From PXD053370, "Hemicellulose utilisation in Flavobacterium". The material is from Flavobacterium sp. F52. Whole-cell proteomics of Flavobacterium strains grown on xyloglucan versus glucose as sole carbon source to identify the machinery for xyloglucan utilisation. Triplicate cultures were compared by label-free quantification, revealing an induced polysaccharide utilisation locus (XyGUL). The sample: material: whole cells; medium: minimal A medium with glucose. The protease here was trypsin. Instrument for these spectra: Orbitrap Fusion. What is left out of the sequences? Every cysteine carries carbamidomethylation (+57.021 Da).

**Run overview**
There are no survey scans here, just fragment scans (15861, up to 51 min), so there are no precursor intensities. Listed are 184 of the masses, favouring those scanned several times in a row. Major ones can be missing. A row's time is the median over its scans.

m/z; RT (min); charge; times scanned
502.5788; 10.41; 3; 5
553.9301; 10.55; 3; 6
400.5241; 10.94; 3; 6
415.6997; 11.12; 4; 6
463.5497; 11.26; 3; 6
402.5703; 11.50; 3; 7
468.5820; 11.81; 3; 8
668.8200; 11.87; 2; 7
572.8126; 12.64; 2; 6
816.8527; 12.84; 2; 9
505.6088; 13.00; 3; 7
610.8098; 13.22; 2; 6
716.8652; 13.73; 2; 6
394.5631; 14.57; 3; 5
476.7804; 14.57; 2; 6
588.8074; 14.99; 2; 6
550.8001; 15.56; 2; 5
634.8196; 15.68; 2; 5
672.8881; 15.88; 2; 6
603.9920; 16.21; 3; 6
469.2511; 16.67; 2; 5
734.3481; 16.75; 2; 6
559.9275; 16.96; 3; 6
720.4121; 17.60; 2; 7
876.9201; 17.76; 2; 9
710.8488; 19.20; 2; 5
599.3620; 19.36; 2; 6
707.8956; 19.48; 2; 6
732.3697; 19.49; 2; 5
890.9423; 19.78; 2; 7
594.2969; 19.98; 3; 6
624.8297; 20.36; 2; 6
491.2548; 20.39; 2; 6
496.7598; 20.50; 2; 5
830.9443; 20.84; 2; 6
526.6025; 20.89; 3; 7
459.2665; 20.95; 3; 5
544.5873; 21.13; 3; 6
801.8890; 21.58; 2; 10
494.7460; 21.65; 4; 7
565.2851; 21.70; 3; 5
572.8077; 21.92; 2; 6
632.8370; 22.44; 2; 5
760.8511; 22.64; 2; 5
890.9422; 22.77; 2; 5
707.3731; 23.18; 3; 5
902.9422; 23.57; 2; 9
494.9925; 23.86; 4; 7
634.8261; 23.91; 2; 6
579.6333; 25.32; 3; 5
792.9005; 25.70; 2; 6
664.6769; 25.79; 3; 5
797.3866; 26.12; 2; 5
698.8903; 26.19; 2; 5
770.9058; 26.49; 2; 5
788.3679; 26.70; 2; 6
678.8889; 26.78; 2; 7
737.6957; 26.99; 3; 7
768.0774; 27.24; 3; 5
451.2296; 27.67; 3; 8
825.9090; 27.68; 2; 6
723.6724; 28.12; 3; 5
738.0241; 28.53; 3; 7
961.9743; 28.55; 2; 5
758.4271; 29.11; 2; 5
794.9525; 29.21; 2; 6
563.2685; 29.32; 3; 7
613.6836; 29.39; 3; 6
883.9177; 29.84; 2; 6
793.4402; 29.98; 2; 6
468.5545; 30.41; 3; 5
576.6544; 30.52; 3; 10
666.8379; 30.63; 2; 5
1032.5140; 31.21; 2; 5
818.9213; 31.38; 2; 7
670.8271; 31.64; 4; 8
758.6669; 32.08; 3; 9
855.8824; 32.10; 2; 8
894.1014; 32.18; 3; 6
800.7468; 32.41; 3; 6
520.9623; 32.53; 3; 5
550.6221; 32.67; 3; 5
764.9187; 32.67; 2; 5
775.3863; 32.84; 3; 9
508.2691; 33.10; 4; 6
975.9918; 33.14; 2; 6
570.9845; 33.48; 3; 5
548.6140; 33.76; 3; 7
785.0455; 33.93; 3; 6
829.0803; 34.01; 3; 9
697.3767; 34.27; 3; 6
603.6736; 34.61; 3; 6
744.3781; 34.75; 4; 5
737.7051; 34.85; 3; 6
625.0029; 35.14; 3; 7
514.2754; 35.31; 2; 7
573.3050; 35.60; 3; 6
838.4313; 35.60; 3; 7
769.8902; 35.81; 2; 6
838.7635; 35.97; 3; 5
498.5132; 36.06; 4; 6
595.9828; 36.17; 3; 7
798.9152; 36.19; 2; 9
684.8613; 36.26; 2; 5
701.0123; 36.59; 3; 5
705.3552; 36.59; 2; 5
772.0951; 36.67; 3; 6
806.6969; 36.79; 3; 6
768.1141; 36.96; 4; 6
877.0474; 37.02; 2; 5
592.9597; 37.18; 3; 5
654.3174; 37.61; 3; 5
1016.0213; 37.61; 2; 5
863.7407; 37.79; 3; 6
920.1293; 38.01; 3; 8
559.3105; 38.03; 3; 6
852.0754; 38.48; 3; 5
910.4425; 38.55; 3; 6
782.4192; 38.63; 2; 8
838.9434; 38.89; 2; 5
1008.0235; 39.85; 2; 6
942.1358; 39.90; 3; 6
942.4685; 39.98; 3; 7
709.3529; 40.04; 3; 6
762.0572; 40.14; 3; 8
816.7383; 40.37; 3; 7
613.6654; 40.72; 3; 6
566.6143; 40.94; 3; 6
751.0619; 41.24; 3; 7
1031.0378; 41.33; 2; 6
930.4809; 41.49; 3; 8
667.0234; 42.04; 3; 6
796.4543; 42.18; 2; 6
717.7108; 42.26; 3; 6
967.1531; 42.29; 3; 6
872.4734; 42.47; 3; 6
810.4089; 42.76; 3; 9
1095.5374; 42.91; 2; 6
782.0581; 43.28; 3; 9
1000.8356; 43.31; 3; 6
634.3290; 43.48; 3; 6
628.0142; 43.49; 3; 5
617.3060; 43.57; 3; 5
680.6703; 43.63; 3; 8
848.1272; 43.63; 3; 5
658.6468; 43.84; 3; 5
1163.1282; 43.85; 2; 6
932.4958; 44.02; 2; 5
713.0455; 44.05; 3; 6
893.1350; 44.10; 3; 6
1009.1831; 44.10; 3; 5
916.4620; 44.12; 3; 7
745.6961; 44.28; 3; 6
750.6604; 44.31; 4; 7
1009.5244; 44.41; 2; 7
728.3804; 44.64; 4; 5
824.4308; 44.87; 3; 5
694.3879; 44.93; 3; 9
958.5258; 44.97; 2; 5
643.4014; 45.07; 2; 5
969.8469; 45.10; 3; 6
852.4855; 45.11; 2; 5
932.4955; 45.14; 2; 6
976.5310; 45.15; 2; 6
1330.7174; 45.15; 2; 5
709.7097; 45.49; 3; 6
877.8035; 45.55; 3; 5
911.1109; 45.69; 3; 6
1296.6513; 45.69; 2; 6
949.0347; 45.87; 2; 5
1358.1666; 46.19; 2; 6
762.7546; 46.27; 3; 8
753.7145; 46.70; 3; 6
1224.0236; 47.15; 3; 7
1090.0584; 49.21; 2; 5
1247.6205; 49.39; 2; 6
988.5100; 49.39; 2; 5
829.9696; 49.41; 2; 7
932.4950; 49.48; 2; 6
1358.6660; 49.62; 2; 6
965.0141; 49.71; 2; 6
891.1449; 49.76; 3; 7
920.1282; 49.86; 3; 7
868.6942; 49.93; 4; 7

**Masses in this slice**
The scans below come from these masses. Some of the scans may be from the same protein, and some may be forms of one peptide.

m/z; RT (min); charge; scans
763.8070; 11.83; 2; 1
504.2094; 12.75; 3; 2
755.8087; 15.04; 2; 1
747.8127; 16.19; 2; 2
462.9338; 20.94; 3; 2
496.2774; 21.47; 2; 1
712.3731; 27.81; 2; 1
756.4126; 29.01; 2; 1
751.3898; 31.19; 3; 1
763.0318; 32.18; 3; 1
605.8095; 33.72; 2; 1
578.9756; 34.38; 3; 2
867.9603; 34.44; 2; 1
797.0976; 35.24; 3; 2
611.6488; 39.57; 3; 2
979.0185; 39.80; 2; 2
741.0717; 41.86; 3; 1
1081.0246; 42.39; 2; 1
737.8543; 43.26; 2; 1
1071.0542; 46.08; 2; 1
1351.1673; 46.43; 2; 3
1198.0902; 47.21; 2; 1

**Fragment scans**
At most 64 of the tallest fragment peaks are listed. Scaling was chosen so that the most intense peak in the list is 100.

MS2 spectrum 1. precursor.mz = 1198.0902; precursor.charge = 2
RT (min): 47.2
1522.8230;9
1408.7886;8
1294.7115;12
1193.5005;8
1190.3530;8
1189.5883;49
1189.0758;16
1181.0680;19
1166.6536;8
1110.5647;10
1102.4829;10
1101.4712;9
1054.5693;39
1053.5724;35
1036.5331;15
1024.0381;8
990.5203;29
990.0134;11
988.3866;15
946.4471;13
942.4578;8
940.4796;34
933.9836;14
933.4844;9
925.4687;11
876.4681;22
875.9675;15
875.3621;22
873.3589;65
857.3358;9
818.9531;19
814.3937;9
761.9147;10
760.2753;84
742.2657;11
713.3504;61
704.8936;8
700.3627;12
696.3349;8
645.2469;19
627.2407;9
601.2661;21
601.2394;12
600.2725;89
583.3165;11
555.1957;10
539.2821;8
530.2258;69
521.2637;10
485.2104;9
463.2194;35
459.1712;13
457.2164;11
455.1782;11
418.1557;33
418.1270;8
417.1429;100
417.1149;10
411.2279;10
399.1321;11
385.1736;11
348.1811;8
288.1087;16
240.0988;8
Fragment ions:
- 348.18: y3
- 463.22: y4
- 600.27: y5
- 713.35: y6
- 940.48: y8
- 1053.57: y9
- 1166.65: y10
- 1294.71: y11
- 1522.82: y13
- 761.91: y13²⁺
- 873.36: b7
- 988.39: b8
- 1101.47: b9
- 696.33: y6-NH3
- 1036.53: y9-NH3
- 1189.08: precursor-H2O²⁺
- 1189.59: precursor-NH3²⁺
- 1054.57: y9 M+1
- 1102.48: b9 M+1
Rank 1: (ac)-MEQIDDVDLQLLNILHDNSK
Est. probability: 0.99

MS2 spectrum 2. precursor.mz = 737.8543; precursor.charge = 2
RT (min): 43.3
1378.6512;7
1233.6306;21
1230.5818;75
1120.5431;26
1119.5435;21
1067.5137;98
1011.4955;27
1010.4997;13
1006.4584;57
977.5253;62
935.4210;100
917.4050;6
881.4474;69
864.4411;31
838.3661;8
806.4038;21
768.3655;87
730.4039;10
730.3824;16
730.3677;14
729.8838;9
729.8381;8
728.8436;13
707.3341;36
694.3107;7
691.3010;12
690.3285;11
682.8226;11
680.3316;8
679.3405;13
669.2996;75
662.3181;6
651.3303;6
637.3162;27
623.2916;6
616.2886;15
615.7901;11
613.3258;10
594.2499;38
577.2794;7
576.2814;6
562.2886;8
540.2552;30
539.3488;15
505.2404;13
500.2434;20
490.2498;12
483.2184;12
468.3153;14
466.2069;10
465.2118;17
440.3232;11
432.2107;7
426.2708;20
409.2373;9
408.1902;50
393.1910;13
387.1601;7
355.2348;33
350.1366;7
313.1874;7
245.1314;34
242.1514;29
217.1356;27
Fragment ions:
- 393.19: y3
- 540.26: y4
- 669.30: y5
- 768.37: y6
- 881.45: y7
- 1010.50: y8
- 1067.51: y9
- 1230.58: y10
- 615.79: y10²⁺
- 245.13: b2
- 408.19: b3
- 465.21: b4
- 594.25: b5
- 707.33: b6
- 806.40: b7
- 864.44: y7-NH3
- 680.33: y11-H2O²⁺
- 217.14: a2
- 679.34: a6
- 728.84: precursor-H2O²⁺
- 616.29: y10²⁺ M+1
Rank 1: PFYGELVEFMSR
Est. probability: 0.99
Protein: Nucleoside diphosphate kinase (ndk, A0A444W4P1, Flavobacterium anhuiense)

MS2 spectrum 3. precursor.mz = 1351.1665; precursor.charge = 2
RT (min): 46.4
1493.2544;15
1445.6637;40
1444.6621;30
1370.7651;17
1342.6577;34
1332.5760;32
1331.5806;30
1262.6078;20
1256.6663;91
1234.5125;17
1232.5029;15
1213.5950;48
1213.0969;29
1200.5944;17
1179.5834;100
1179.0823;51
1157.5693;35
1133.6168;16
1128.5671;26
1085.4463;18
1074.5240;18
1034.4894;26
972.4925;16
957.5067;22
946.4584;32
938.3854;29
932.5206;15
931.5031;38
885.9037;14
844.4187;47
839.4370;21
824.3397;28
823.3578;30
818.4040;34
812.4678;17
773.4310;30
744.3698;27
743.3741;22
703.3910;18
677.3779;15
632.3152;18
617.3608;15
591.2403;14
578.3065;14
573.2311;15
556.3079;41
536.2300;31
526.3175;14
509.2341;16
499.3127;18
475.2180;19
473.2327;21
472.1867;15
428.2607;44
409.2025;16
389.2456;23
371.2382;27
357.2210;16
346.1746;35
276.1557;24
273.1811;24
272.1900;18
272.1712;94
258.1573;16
Fragment ions: no assignments
Rank 1: no reliable match
Part of the spectrum fits: YLSGDTDADFFVLPDIGTEIAAIEK, 2+, precursor 1350.66. Ions: y2 276.16, y9 931.50, b10 1085.45, b11 1232.50, y12 1256.67, b12 1331.58, b13 1444.66

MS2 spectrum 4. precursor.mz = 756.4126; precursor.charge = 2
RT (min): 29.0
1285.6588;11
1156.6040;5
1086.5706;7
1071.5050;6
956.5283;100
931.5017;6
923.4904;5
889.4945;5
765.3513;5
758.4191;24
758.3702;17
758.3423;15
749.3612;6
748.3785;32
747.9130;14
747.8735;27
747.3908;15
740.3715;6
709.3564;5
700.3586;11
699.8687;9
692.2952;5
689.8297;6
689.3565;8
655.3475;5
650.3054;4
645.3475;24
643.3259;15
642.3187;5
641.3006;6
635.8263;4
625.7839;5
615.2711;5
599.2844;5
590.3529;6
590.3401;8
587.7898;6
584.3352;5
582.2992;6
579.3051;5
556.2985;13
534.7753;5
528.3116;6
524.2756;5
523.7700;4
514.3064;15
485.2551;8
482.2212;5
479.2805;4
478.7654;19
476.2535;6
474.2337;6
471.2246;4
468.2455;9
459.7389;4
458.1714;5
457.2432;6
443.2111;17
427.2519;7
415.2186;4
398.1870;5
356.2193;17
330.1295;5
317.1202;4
Fragment ions:
- 645.35: y5
- 758.42: y6
- 956.53: y8
- 478.77: y8²⁺
- 1156.60: y10
- 1285.66: y11
- 643.33: y11²⁺
- 699.87: y12²⁺
- 356.22: b3
- 427.25: b4
- 556.30: b5
- 534.78: y9-NH3²⁺
- 330.13: internal EAE
- 443.21: internal LEAE
Rank 1: ILEAEPTIGYIHR
Est. probability: 0.99
Protein: NADH-quinone oxidoreductase subunit D (nqo4, A0AAC9GHN8, Flavobacterium anhuiense)

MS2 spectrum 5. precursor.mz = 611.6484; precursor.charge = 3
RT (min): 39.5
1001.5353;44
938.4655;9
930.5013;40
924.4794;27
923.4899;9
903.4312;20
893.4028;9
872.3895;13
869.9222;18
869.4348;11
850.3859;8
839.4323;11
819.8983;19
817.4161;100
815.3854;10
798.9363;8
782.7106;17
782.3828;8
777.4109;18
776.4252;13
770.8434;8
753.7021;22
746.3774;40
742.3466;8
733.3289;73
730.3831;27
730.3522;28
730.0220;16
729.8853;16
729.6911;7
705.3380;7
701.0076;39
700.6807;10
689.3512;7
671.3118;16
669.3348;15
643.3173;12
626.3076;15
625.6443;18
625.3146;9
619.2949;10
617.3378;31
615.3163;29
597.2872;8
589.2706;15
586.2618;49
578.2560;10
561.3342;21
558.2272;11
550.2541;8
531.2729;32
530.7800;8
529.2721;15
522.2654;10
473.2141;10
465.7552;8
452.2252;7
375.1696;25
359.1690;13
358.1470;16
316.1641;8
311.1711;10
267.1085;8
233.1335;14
Fragment ions:
- 617.34: y5
- 746.38: y6
- 817.42: y7
- 930.50: y8
- 465.76: y8²⁺
- 1001.54: y9
- 729.89: y13²⁺
- 375.17: b3
- 586.26: b5
- 733.33: b6
- 903.43: b8
- 311.17: b3-CH4SO
- 522.27: b5-CH4SO
- 669.33: b6-CH4SO
- 839.43: b8-CH4SO
- 233.13: a2
- 705.34: a6
- 358.15: internal GYH
- 359.17: internal PNF
- 473.21: internal NPNF
- 529.27: internal PNFVA
- 730.38: y13²⁺ M+1
Rank 1: M(ox)INPNFVAIAEGYHIK
Est. probability: 0.99

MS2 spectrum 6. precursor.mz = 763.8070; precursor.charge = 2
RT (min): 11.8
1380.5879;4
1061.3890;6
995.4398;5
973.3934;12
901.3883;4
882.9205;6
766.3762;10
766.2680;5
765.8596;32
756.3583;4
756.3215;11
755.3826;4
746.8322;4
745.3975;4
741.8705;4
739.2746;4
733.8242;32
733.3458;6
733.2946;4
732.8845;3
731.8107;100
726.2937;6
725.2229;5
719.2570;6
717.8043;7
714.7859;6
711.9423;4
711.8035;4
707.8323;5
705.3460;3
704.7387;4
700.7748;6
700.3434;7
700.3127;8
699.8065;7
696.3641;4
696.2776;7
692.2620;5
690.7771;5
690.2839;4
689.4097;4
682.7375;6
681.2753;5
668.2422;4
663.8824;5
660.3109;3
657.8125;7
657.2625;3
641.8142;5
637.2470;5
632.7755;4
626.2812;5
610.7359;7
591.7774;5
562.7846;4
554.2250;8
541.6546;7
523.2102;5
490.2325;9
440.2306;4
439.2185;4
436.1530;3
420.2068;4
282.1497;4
Fragment ions:
- 439.22: y3
- 973.39: y8
- 632.78: y10²⁺
- 554.23: b4
- 690.28: b11²⁺
- 490.23: b4-CH4SO
- 681.28: b11-H2O²⁺
- 731.81: precursor-CH4SO²⁺
Rank 1: M(ox)DKYSNM(ox)GEYKE
Est. probability: 0.90

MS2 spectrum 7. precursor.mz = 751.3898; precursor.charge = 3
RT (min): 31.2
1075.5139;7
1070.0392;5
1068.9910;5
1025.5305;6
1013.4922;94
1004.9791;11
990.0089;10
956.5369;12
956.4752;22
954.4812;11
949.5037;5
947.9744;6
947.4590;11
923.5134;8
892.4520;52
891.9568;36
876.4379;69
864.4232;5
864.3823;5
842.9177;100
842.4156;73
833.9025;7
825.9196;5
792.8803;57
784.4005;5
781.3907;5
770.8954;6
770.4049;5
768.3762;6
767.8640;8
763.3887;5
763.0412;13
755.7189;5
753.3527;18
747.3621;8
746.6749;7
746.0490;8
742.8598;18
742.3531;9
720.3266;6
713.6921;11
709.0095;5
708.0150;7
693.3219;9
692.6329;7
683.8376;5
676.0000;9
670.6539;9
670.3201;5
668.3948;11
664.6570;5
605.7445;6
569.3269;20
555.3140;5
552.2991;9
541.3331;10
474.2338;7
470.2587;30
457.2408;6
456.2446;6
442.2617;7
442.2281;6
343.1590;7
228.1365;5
Fragment ions:
- 784.40: y7
- 947.46: y8
- 474.23: y8²⁺
- 742.35: y12²⁺
- 792.88: y13²⁺
- 842.42: y14²⁺
- 891.96: y15²⁺
- 956.48: y16²⁺
- 1013.49: y17²⁺
- 676.00: y17³⁺
- 1070.04: y18²⁺
- 713.69: y18³⁺
- 470.26: b4
- 569.33: b5
- 668.39: b6
- 833.90: y14-NH3²⁺
- 1004.98: y17-NH3²⁺
- 552.30: b5-NH3
- 442.26: a4
- 541.33: a5
- 343.16: internal NEV
- 442.23: internal NEVV
- 456.24: internal INEV
- 842.92: y14²⁺ M+1
- 892.45: y15²⁺ M+1
Rank 1: IINEVVTVNWHYHTSGLNR
Est. probability: 0.99
Protein: Response regulator rcp1 (rcp1_1, A0AAC9CXH5, Flavobacterium anhuiense)

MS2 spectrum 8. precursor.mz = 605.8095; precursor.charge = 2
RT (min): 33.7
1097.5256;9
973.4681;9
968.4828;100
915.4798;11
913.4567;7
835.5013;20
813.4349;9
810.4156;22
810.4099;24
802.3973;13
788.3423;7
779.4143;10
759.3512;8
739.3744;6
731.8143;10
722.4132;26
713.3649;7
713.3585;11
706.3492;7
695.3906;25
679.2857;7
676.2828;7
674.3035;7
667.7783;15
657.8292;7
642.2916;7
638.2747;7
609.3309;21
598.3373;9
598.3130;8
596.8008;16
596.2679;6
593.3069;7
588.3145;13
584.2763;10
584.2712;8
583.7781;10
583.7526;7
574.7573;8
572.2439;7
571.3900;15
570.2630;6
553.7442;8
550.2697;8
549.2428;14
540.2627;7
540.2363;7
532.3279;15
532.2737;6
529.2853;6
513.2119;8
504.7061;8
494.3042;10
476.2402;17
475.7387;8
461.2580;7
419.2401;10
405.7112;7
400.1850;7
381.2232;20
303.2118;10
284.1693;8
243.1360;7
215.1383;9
Fragment ions:
- 419.24: y3
- 532.33: y4
- 695.39: y5
- 810.42: y6
- 405.71: y6²⁺
- 968.48: y8
- 1097.53: y9
- 243.14: b2
- 679.29: b6
- 475.74: y8-H2O²⁺
- 476.24: y8-NH3²⁺
- 540.26: y9-H2O²⁺
- 215.14: a2
- 596.80: precursor-H2O²⁺
Rank 1: LEGTDYLIMR
Est. probability: 0.99
Protein: Co-chaperonin GroES (groS, A0A1G5KCV4, Flavobacterium anhuiense)

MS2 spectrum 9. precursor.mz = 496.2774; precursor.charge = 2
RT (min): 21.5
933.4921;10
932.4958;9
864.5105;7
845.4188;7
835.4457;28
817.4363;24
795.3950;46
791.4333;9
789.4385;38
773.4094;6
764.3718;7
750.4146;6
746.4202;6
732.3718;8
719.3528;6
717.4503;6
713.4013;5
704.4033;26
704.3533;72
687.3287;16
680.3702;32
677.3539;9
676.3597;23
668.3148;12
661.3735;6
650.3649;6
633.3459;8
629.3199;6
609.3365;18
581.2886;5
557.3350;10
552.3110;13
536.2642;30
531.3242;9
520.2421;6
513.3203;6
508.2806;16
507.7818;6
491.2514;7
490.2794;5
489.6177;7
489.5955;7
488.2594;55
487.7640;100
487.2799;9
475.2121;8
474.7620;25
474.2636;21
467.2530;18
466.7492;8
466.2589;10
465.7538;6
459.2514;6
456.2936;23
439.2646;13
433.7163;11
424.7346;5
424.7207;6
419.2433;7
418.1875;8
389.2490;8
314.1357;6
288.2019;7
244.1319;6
Fragment ions:
- 288.20: y2
- 456.29: y4
- 557.34: y5
- 704.40: y6
- 835.45: y7
- 536.26: b4
- 704.35: b6
- 817.44: b7
- 439.26: y4-NH3
- 418.19: b3-NH3
- 687.33: b6-NH3
- 676.36: a6
- 789.44: a7
- 487.76: precursor-NH3²⁺
Rank 1: RMFTPALR
Est. probability: 0.99
Protein: Cell shape-determining protein MreB (mreB, A0A1G5AZ94, Flavobacterium anhuiense)

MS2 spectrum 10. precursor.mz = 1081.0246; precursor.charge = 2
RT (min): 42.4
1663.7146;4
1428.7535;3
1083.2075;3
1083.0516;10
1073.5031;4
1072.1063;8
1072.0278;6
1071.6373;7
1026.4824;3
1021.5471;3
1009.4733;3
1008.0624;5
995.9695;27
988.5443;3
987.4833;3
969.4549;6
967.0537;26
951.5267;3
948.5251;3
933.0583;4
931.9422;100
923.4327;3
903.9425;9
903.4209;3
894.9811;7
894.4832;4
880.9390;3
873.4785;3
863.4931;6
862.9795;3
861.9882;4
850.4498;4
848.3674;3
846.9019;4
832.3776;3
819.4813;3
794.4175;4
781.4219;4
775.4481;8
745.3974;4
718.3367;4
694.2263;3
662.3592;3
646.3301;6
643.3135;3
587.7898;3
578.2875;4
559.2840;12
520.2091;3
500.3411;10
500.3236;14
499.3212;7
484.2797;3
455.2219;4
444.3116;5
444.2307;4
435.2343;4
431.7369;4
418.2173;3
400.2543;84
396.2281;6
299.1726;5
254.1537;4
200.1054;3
Fragment ions:
- 400.25: y4
- 499.32: y5
- 931.94: y16²⁺
- 995.97: y17²⁺
- 299.17: b3
- 396.23: b4
- 559.28: b5
- 923.43: y16-NH3²⁺
- 1072.03: precursor-H2O²⁺
Rank 1: VAQPYSSYEDFDFIVPVGK
Est. probability: 0.90
Protein: NADH-quinone oxidoreductase subunit D (nqo4, A0AAC9GHN8, Flavobacterium anhuiense)

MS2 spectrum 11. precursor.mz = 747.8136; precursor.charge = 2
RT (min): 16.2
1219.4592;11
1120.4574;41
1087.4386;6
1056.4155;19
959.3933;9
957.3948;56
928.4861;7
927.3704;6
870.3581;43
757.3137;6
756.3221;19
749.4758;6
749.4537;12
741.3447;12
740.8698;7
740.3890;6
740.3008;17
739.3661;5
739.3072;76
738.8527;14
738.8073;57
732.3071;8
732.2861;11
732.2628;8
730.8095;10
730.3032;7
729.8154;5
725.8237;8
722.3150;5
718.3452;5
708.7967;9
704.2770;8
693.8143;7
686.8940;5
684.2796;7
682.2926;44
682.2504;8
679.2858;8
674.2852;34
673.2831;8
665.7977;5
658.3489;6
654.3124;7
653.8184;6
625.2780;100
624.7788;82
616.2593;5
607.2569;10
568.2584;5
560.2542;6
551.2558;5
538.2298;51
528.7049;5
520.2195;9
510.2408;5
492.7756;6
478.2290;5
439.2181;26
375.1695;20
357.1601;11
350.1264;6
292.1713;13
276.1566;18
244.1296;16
Fragment ions:
- 276.16: y2
- 439.22: y3
- 568.26: y4
- 625.28: y5
- 756.32: y6
- 957.39: y8
- 1120.46: y9
- 624.78: y10²⁺
- 682.29: y11²⁺
- 375.17: b3
- 538.23: b4
- 739.31: b6
- 870.36: b7
- 927.37: b8
- 1056.42: b9
- 528.70: b9²⁺
- 1219.46: b10
- 674.29: b11²⁺
- 616.26: y10-NH3²⁺
- 673.28: y11-H2O²⁺
- 357.16: b3-H2O
- 520.22: b4-H2O
- 607.26: b5-H2O
- 738.81: precursor-H2O²⁺
- 244.13: internal DK
- 478.23: internal GEYK
Rank 1: MDKYSNMGEYKE
Est. probability: 0.99

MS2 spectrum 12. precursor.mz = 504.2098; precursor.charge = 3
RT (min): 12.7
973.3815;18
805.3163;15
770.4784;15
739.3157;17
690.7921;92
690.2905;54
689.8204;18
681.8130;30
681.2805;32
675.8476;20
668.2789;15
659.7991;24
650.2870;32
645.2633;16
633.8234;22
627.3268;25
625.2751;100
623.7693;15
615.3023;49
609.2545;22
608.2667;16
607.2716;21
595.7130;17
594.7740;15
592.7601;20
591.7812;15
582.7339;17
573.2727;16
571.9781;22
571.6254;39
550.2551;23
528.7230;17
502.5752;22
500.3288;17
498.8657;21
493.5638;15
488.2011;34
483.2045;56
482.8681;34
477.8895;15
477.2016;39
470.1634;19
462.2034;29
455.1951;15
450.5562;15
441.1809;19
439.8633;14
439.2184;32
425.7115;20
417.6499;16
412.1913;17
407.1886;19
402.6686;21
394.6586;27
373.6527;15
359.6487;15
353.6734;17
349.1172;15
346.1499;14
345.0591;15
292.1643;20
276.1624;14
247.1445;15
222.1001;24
Compared with scan 11, the neutral mass is about 15.99 Da heavier. The peaks in common include that scan's b6 and y3. Shifted by that mass, divided by the ion's charge: that scan's y8 to 973.38, y11²⁺ to 690.29.
Fragment ions:
- 439.22: y3
- 973.38: y8
- 690.29: y11²⁺
- 625.28: b5
- 739.32: b6
- 550.26: y4-H2O
- 607.27: y5-H2O
- 608.27: y5-NH3
- 623.77: y10-H2O²⁺
- 681.28: y11-H2O²⁺
- 349.12: internal SNM(ox)
Rank 1: MDKYSNM(ox)GEYKE
Est. probability: 0.90

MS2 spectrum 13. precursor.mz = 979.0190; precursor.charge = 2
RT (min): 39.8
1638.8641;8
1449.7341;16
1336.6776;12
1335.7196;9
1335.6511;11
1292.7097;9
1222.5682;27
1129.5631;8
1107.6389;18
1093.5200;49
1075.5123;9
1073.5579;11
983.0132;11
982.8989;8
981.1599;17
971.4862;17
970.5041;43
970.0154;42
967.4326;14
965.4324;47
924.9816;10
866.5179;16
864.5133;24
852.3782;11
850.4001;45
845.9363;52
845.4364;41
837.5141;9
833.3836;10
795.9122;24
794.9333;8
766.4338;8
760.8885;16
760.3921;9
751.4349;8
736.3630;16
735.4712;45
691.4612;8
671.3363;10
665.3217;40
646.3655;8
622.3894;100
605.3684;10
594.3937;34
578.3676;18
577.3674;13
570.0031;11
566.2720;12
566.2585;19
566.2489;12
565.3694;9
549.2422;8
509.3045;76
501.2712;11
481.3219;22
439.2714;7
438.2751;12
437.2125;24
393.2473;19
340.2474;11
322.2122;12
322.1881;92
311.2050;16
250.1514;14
Fragment ions:
- 322.19: y2
- 437.21: y3
- 566.26: y4
- 665.32: y5
- 736.36: y6
- 850.40: y7
- 965.43: y8
- 1093.52: y9
- 1222.57: y10
- 1335.65: y11
- 760.39: y13²⁺
- 795.91: y14²⁺
- 845.44: y15²⁺
- 438.28: b5
- 509.30: b6
- 622.39: b7
- 735.47: b8
- 864.51: b9
- 1107.64: b11
- 1292.71: b13
- 833.38: y7-NH3
- 1075.51: y9-H2O
- 250.15: b3-H2O
- 594.39: a7
- 970.02: precursor-H2O²⁺
- 970.50: precursor-NH3²⁺
- 565.37: internal PIVAAI
- 760.89: y13²⁺ M+1
- 845.94: y15²⁺ M+1
Rank 1: GPIVAAILEKDNAVEDFR
Est. probability: 0.99
Protein: a variant or close relative of Nucleoside diphosphate kinase (ndk, A0A444W4P1, Flavobacterium anhuiense)

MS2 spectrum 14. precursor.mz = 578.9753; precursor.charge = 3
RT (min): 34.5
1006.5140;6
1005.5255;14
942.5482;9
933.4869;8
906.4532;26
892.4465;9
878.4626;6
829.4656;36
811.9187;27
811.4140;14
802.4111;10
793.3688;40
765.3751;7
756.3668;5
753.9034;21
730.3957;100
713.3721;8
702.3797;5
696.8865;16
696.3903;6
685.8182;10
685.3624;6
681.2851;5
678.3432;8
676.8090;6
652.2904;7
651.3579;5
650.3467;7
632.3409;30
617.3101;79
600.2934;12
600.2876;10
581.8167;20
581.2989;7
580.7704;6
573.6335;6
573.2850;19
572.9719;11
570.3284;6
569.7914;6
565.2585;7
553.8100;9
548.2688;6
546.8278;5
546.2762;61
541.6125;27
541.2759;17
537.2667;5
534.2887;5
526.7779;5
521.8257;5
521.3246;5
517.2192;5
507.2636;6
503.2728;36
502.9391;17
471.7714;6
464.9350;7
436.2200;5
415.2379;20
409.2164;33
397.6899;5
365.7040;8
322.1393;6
Fragment ions:
- 409.22: y3
- 546.28: y4
- 617.31: y5
- 730.40: y6
- 365.70: y6²⁺
- 829.47: y7
- 415.24: y7²⁺
- 942.55: y8
- 471.77: y8²⁺
- 581.82: y10²⁺
- 632.34: y11²⁺
- 696.39: y12²⁺
- 753.90: y13²⁺
- 502.94: y13³⁺
- 811.41: y14²⁺
- 541.28: y14³⁺
- 573.29: b5
- 793.37: b7
- 906.45: b8
- 1005.53: b9
- 503.27: b9²⁺
- 600.29: y5-NH3
- 713.37: y6-NH3
- 802.41: y14-H2O²⁺
- 765.38: a7
- 878.46: a8
- 572.97: precursor-H2O³⁺
- 322.14: internal TGY
- 541.61: y14³⁺ M+1
- 811.92: y14²⁺ M+1
Rank 1: IDDKTGYIVLAHFSR
Est. probability: 0.99
Protein: Carboxyl-terminal processing protease (SAMN02927916_0938, A0ABY0LD16, Flavobacterium anhuiense)

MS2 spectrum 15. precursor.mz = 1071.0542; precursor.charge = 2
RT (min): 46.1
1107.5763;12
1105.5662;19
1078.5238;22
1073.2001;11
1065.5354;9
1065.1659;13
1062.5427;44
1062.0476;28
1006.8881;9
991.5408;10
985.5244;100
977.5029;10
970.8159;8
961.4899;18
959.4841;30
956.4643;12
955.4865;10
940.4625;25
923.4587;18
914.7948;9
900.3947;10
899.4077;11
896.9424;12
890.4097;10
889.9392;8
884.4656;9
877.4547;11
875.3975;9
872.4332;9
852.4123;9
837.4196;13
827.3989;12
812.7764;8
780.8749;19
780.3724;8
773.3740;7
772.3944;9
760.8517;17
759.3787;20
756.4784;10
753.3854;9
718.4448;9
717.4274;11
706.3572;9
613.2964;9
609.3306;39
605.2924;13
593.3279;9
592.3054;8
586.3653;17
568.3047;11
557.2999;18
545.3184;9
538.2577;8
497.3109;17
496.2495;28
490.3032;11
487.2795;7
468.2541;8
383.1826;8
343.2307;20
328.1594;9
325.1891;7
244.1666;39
Fragment ions:
- 244.17: y2
- 343.23: y3
- 490.30: y4
- 717.43: y6
- 877.45: y7
- 1105.57: y9
- 985.52: y18²⁺
- 496.25: b6
- 609.33: b7
- 852.41: b9
- 923.46: b10
- 586.37: y5-NH3
- 592.31: b7-NH3
- 706.36: b8-NH3
- 468.25: a6
- 1062.05: precursor-H2O²⁺
- 1062.54: precursor-NH3²⁺
Rank 1: GNPGGLLNEAIDICNLFVPK
Est. probability: 0.99
Protein: Carboxyl-terminal processing protease (SAMN02927916_0938, A0ABY0LD16, Flavobacterium anhuiense)

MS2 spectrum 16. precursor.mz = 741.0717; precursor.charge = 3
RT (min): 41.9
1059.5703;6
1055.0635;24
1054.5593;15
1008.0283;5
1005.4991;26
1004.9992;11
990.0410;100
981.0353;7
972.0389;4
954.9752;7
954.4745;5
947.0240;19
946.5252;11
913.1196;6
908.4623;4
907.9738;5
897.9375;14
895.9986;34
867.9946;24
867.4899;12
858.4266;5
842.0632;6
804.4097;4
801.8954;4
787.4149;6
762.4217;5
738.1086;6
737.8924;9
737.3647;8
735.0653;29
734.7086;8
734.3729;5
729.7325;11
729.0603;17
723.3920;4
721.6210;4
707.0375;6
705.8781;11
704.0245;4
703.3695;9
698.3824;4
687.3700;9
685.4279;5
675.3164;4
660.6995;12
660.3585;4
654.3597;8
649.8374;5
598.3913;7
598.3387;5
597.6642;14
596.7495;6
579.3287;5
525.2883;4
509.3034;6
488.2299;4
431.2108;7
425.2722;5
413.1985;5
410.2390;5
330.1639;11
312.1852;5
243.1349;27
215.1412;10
Fragment ions:
- 598.39: y6
- 685.43: y7
- 1059.57: y10
- 705.88: y13²⁺
- 762.42: y14²⁺
- 867.49: y16²⁺
- 896.00: y17²⁺
- 946.53: y18²⁺
- 990.04: y19²⁺
- 660.36: y19³⁺
- 1054.56: y20²⁺
- 243.13: b2
- 330.16: b3
- 431.21: b4
- 488.23: b5
- 698.38: b7
- 703.37: b13²⁺
- 981.04: y19-H2O²⁺
- 413.20: b4-H2O
- 215.14: a2
- 735.07: precursor-H2O³⁺
- 867.99: y16²⁺ M+1
- 947.02: y18²⁺ M+1
- 1055.06: y20²⁺ M+1
Rank 1: LESTGPLLITHWGMSGPAILK
Est. probability: 0.99
Protein: Monomeric sarcosine oxidase (soxA, A0AAC9CYN2, Flavobacterium anhuiense)

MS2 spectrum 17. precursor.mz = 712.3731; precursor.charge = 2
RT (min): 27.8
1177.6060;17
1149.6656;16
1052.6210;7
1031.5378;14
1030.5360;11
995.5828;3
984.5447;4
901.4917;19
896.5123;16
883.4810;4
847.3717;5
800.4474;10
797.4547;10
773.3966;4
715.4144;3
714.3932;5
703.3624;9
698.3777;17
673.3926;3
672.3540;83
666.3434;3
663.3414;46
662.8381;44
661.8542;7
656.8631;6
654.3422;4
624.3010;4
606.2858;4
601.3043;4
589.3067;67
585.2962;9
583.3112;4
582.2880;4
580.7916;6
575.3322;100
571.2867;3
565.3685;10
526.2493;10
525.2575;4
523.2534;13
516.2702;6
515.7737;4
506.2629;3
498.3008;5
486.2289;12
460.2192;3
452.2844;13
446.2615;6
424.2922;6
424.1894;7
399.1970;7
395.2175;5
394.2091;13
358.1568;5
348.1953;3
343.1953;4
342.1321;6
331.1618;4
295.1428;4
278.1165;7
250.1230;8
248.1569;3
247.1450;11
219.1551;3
Fragment ions:
- 446.26: y4
- 672.35: y6
- 800.45: y7
- 901.49: y8
- 1030.54: y9
- 515.77: y9²⁺
- 1177.61: y10
- 589.31: y10²⁺
- 662.84: y11²⁺
- 247.15: b2
- 394.21: b3
- 523.25: b4
- 624.30: b5
- 654.34: y6-H2O
- 883.48: y8-H2O
- 580.79: y10-NH3²⁺
- 606.29: b5-H2O
- 703.36: precursor-H2O²⁺
- 295.14: internal FF
- 358.16: internal EDL
- 506.26: internal FETK
- 526.25: internal PEDLA
- 663.34: y11²⁺ M+1
Rank 1: VFFETKPEDLAK
Est. probability: 0.99

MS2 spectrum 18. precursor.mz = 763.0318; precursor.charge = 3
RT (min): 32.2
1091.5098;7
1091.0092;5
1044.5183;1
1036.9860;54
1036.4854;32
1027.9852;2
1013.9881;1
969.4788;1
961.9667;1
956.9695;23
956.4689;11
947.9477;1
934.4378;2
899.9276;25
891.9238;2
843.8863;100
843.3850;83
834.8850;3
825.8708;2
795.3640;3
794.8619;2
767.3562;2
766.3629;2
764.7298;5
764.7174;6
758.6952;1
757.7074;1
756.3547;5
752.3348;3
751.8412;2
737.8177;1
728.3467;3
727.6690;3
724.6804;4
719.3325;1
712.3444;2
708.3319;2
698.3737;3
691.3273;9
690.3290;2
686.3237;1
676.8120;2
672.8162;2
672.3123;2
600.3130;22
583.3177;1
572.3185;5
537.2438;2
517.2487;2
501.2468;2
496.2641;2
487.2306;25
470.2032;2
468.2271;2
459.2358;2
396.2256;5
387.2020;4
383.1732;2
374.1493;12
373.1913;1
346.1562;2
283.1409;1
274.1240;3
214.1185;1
Fragment ions: no assignments
Rank 1: none found

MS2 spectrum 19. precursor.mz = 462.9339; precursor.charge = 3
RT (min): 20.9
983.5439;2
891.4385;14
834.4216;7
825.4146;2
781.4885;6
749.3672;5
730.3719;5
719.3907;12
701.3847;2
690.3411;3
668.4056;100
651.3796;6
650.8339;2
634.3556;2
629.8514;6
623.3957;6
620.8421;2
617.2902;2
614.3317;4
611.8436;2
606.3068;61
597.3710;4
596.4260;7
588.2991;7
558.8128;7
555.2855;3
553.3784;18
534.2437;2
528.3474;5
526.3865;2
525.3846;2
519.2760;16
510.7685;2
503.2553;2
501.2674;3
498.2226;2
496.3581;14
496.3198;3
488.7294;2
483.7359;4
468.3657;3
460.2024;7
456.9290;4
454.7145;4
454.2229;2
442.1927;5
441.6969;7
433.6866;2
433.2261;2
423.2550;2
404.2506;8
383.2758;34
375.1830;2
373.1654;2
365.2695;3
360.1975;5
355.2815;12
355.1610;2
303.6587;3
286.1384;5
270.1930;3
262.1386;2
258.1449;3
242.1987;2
Fragment ions:
- 404.25: y3
- 519.28: y4
- 606.31: y5
- 303.66: y5²⁺
- 719.39: y6
- 360.20: y6²⁺
- 834.42: y7
- 891.44: y8
- 270.19: b2
- 383.28: b3
- 496.36: b4
- 553.38: b5
- 668.41: b6
- 781.49: b7
- 983.54: b9
- 620.84: b11²⁺
- 258.14: y2-H2O
- 501.27: y4-H2O
- 588.30: y5-H2O
- 701.38: y6-H2O
- 365.27: b3-H2O
- 651.38: b6-NH3
- 611.84: b11-H2O²⁺
- 242.20: a2
- 355.28: a3
- 468.37: a4
- 525.38: a5
- 456.93: precursor-H2O³⁺
- 286.14: internal LGD
- 460.20: internal SDKE
Rank 1: RIILGDLSDKEK
Est. probability: 0.99

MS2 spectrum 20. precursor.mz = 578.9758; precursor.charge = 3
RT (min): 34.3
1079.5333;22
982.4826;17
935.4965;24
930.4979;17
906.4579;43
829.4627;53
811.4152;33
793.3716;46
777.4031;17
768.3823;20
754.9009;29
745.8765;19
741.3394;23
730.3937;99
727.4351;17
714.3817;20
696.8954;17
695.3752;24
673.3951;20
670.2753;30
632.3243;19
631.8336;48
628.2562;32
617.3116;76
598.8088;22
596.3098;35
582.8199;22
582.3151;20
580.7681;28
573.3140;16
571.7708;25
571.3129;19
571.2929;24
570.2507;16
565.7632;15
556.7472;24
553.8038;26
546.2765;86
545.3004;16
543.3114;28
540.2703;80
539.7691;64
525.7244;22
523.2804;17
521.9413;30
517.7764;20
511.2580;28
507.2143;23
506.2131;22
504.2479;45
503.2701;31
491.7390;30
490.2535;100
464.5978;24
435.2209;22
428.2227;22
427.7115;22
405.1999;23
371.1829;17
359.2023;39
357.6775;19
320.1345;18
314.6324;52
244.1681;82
Same precursor as scan 14 and at about the same time. The peaks in common include scan 14's b7, b8, b9²⁺, y4, y5, y6, y7 and y14²⁺.
Fragment ions:
- 546.28: y4
- 617.31: y5
- 730.39: y6
- 829.46: y7
- 464.60: y12³⁺
- 811.42: y14²⁺
- 793.37: b7
- 906.46: b8
- 503.27: b9²⁺
- 573.31: y10-NH3²⁺
- 435.22: internal TGYI
Rank 1: IDDKTGYIVLAHFSR
Est. probability: 0.90
Protein: Carboxyl-terminal processing protease (SAMN02927916_0938, A0ABY0LD16, Flavobacterium anhuiense)

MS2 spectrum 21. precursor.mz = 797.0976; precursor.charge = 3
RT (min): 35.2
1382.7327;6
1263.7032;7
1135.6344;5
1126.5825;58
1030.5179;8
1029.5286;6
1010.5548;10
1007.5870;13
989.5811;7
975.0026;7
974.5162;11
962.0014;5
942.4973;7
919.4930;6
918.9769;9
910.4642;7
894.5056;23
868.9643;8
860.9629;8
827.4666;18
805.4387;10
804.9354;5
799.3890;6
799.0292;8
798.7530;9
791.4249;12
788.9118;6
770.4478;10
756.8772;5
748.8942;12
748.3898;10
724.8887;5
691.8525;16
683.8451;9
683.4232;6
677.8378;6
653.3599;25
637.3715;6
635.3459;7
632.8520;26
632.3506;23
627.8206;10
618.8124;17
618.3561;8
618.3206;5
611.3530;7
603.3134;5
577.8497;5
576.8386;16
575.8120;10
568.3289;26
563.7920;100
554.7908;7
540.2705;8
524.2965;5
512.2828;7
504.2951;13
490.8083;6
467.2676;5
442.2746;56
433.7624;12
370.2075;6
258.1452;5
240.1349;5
Fragment ions:
- 442.27: y4
- 683.42: y6
- 770.45: y7
- 827.47: y8
- 942.50: y9
- 1029.53: y10
- 1126.58: y11
- 563.79: y11²⁺
- 627.82: y12²⁺
- 691.85: y14²⁺
- 748.39: y15²⁺
- 804.94: y16²⁺
- 868.96: y17²⁺
- 258.15: b2
- 540.27: b5
- 653.36: b6
- 894.51: b8
- 1007.59: b9
- 504.30: b9²⁺
- 1135.63: b11
- 568.33: b11²⁺
- 1263.70: b12
- 632.35: b12²⁺
- 974.52: b19²⁺
- 554.79: y11-H2O²⁺
- 618.81: y12-H2O²⁺
- 240.13: b2-H2O
- 635.35: b6-H2O
- 989.58: b9-H2O
- 524.30: b10-NH3²⁺
- 512.28: a5
- 791.42: precursor-NH3³⁺
- 370.21: internal IGAQ
- 632.85: b12²⁺ M+1
- 748.89: y15²⁺ M+1
- 805.44: y16²⁺ M+1
Rank 1: EKNPAIQIIGAQPSDGSQIPGIR
Est. probability: 0.99

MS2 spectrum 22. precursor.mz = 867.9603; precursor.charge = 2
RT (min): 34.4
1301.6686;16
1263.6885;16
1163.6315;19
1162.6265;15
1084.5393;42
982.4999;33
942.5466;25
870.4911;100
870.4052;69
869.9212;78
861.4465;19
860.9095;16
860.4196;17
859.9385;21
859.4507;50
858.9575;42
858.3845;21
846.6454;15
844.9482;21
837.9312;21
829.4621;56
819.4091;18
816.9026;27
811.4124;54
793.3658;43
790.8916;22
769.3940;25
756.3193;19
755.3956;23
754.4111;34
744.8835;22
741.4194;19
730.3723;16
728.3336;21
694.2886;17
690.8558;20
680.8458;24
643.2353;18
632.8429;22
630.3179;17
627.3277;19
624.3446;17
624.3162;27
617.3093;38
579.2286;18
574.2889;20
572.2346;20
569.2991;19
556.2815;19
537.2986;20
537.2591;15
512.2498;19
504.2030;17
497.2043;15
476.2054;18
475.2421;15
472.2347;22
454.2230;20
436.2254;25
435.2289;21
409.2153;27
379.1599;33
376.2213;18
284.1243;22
The same neutral mass as scan 20, at another charge and at about the same time. Recurring here: that scan's b7, y5, y7 and y14²⁺.
Fragment ions:
- 409.22: y3
- 617.31: y5
- 829.46: y7
- 942.55: y8
- 1162.63: y10
- 811.41: y14²⁺
- 472.23: b4
- 793.37: b7
- 454.22: b4-H2O
- 858.96: precursor-H2O²⁺
- 859.45: precursor-NH3²⁺
- 376.22: internal YIV
- 1163.63: y10 M+1
Rank 1: IDDKTGYIVLAHFSR
Est. probability: 0.99
Protein: Carboxyl-terminal processing protease (SAMN02927916_0938, A0ABY0LD16, Flavobacterium anhuiense)

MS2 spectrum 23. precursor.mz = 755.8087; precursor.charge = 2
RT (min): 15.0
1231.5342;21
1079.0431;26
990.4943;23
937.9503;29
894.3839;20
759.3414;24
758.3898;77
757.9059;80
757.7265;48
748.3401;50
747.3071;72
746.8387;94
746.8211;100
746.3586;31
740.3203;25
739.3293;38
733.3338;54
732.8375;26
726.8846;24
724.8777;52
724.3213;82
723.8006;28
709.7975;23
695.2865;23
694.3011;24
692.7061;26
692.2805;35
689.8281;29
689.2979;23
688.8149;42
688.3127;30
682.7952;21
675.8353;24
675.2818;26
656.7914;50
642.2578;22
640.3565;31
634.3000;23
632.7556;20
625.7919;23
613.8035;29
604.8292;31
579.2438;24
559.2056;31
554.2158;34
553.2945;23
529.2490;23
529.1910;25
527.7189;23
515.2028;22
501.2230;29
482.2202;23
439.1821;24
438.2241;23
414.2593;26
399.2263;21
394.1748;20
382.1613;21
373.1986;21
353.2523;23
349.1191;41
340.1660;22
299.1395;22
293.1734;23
Fragment ions:
- 1231.53: y10-NH3
- 746.82: precursor-H2O²⁺
- 747.31: precursor-NH3²⁺
Rank 1: M(ox)DKYSNMGEYKE
Est. probability: 0.45
Alternative assignments: MDKYSNM(ox)GEYKE [0.15]

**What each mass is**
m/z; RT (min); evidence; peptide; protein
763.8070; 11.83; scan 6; M(ox)DKYSNM(ox)GEYKE; -
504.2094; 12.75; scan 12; MDKYSNM(ox)GEYKE; -
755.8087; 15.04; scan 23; M(ox)DKYSNMGEYKE (only a guess); -
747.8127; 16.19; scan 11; MDKYSNMGEYKE; -
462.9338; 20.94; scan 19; RIILGDLSDKEK; -
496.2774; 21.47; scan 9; RMFTPALR; mreB
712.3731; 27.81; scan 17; VFFETKPEDLAK; -
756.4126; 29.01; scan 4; ILEAEPTIGYIHR; nqo4
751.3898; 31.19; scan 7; IINEVVTVNWHYHTSGLNR; Response regulator rcp1 (A0AAC9CXH5)
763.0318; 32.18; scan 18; no label; -
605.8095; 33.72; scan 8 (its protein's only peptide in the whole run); LEGTDYLIMR; groS (rests on one peptide)
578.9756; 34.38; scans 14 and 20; IDDKTGYIVLAHFSR; Carboxyl-terminal processing protease (A0ABY0LD16)
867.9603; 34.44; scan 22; IDDKTGYIVLAHFSR; Carboxyl-terminal processing protease (A0ABY0LD16)
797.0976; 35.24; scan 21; EKNPAIQIIGAQPSDGSQIPGIR; -
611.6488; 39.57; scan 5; M(ox)INPNFVAIAEGYHIK; -
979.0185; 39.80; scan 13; GPIVAAILEKDNAVEDFR; a variant or close relative of ndk
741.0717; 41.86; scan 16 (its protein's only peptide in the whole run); LESTGPLLITHWGMSGPAILK; soxA (rests on one peptide)
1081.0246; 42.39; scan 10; VAQPYSSYEDFDFIVPVGK; nqo4
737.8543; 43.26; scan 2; PFYGELVEFMSR; ndk
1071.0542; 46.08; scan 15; GNPGGLLNEAIDICNLFVPK; Carboxyl-terminal processing protease (A0ABY0LD16)
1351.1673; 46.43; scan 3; no label; -
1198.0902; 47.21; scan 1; (ac)-MEQIDDVDLQLLNILHDNSK; -

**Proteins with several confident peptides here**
- Scans 2 and 13: 2 peptides of Nucleoside diphosphate kinase (ndk, A0A444W4P1, Flavobacterium anhuiense) or of its close relatives.
- Scans 4 and 10: 2 peptides of NADH-quinone oxidoreductase subunit D (nqo4, A0AAC9GHN8, Flavobacterium anhuiense). These scans cover residues 54-66 and 252-270 of its 412 residues.
- Scans 14, 15, 20 and 22: 2 peptides of Carboxyl-terminal processing protease (SAMN02927916_0938, A0ABY0LD16, Flavobacterium anhuiense). These scans cover residues 188-202 and 229-248 of its 545 residues.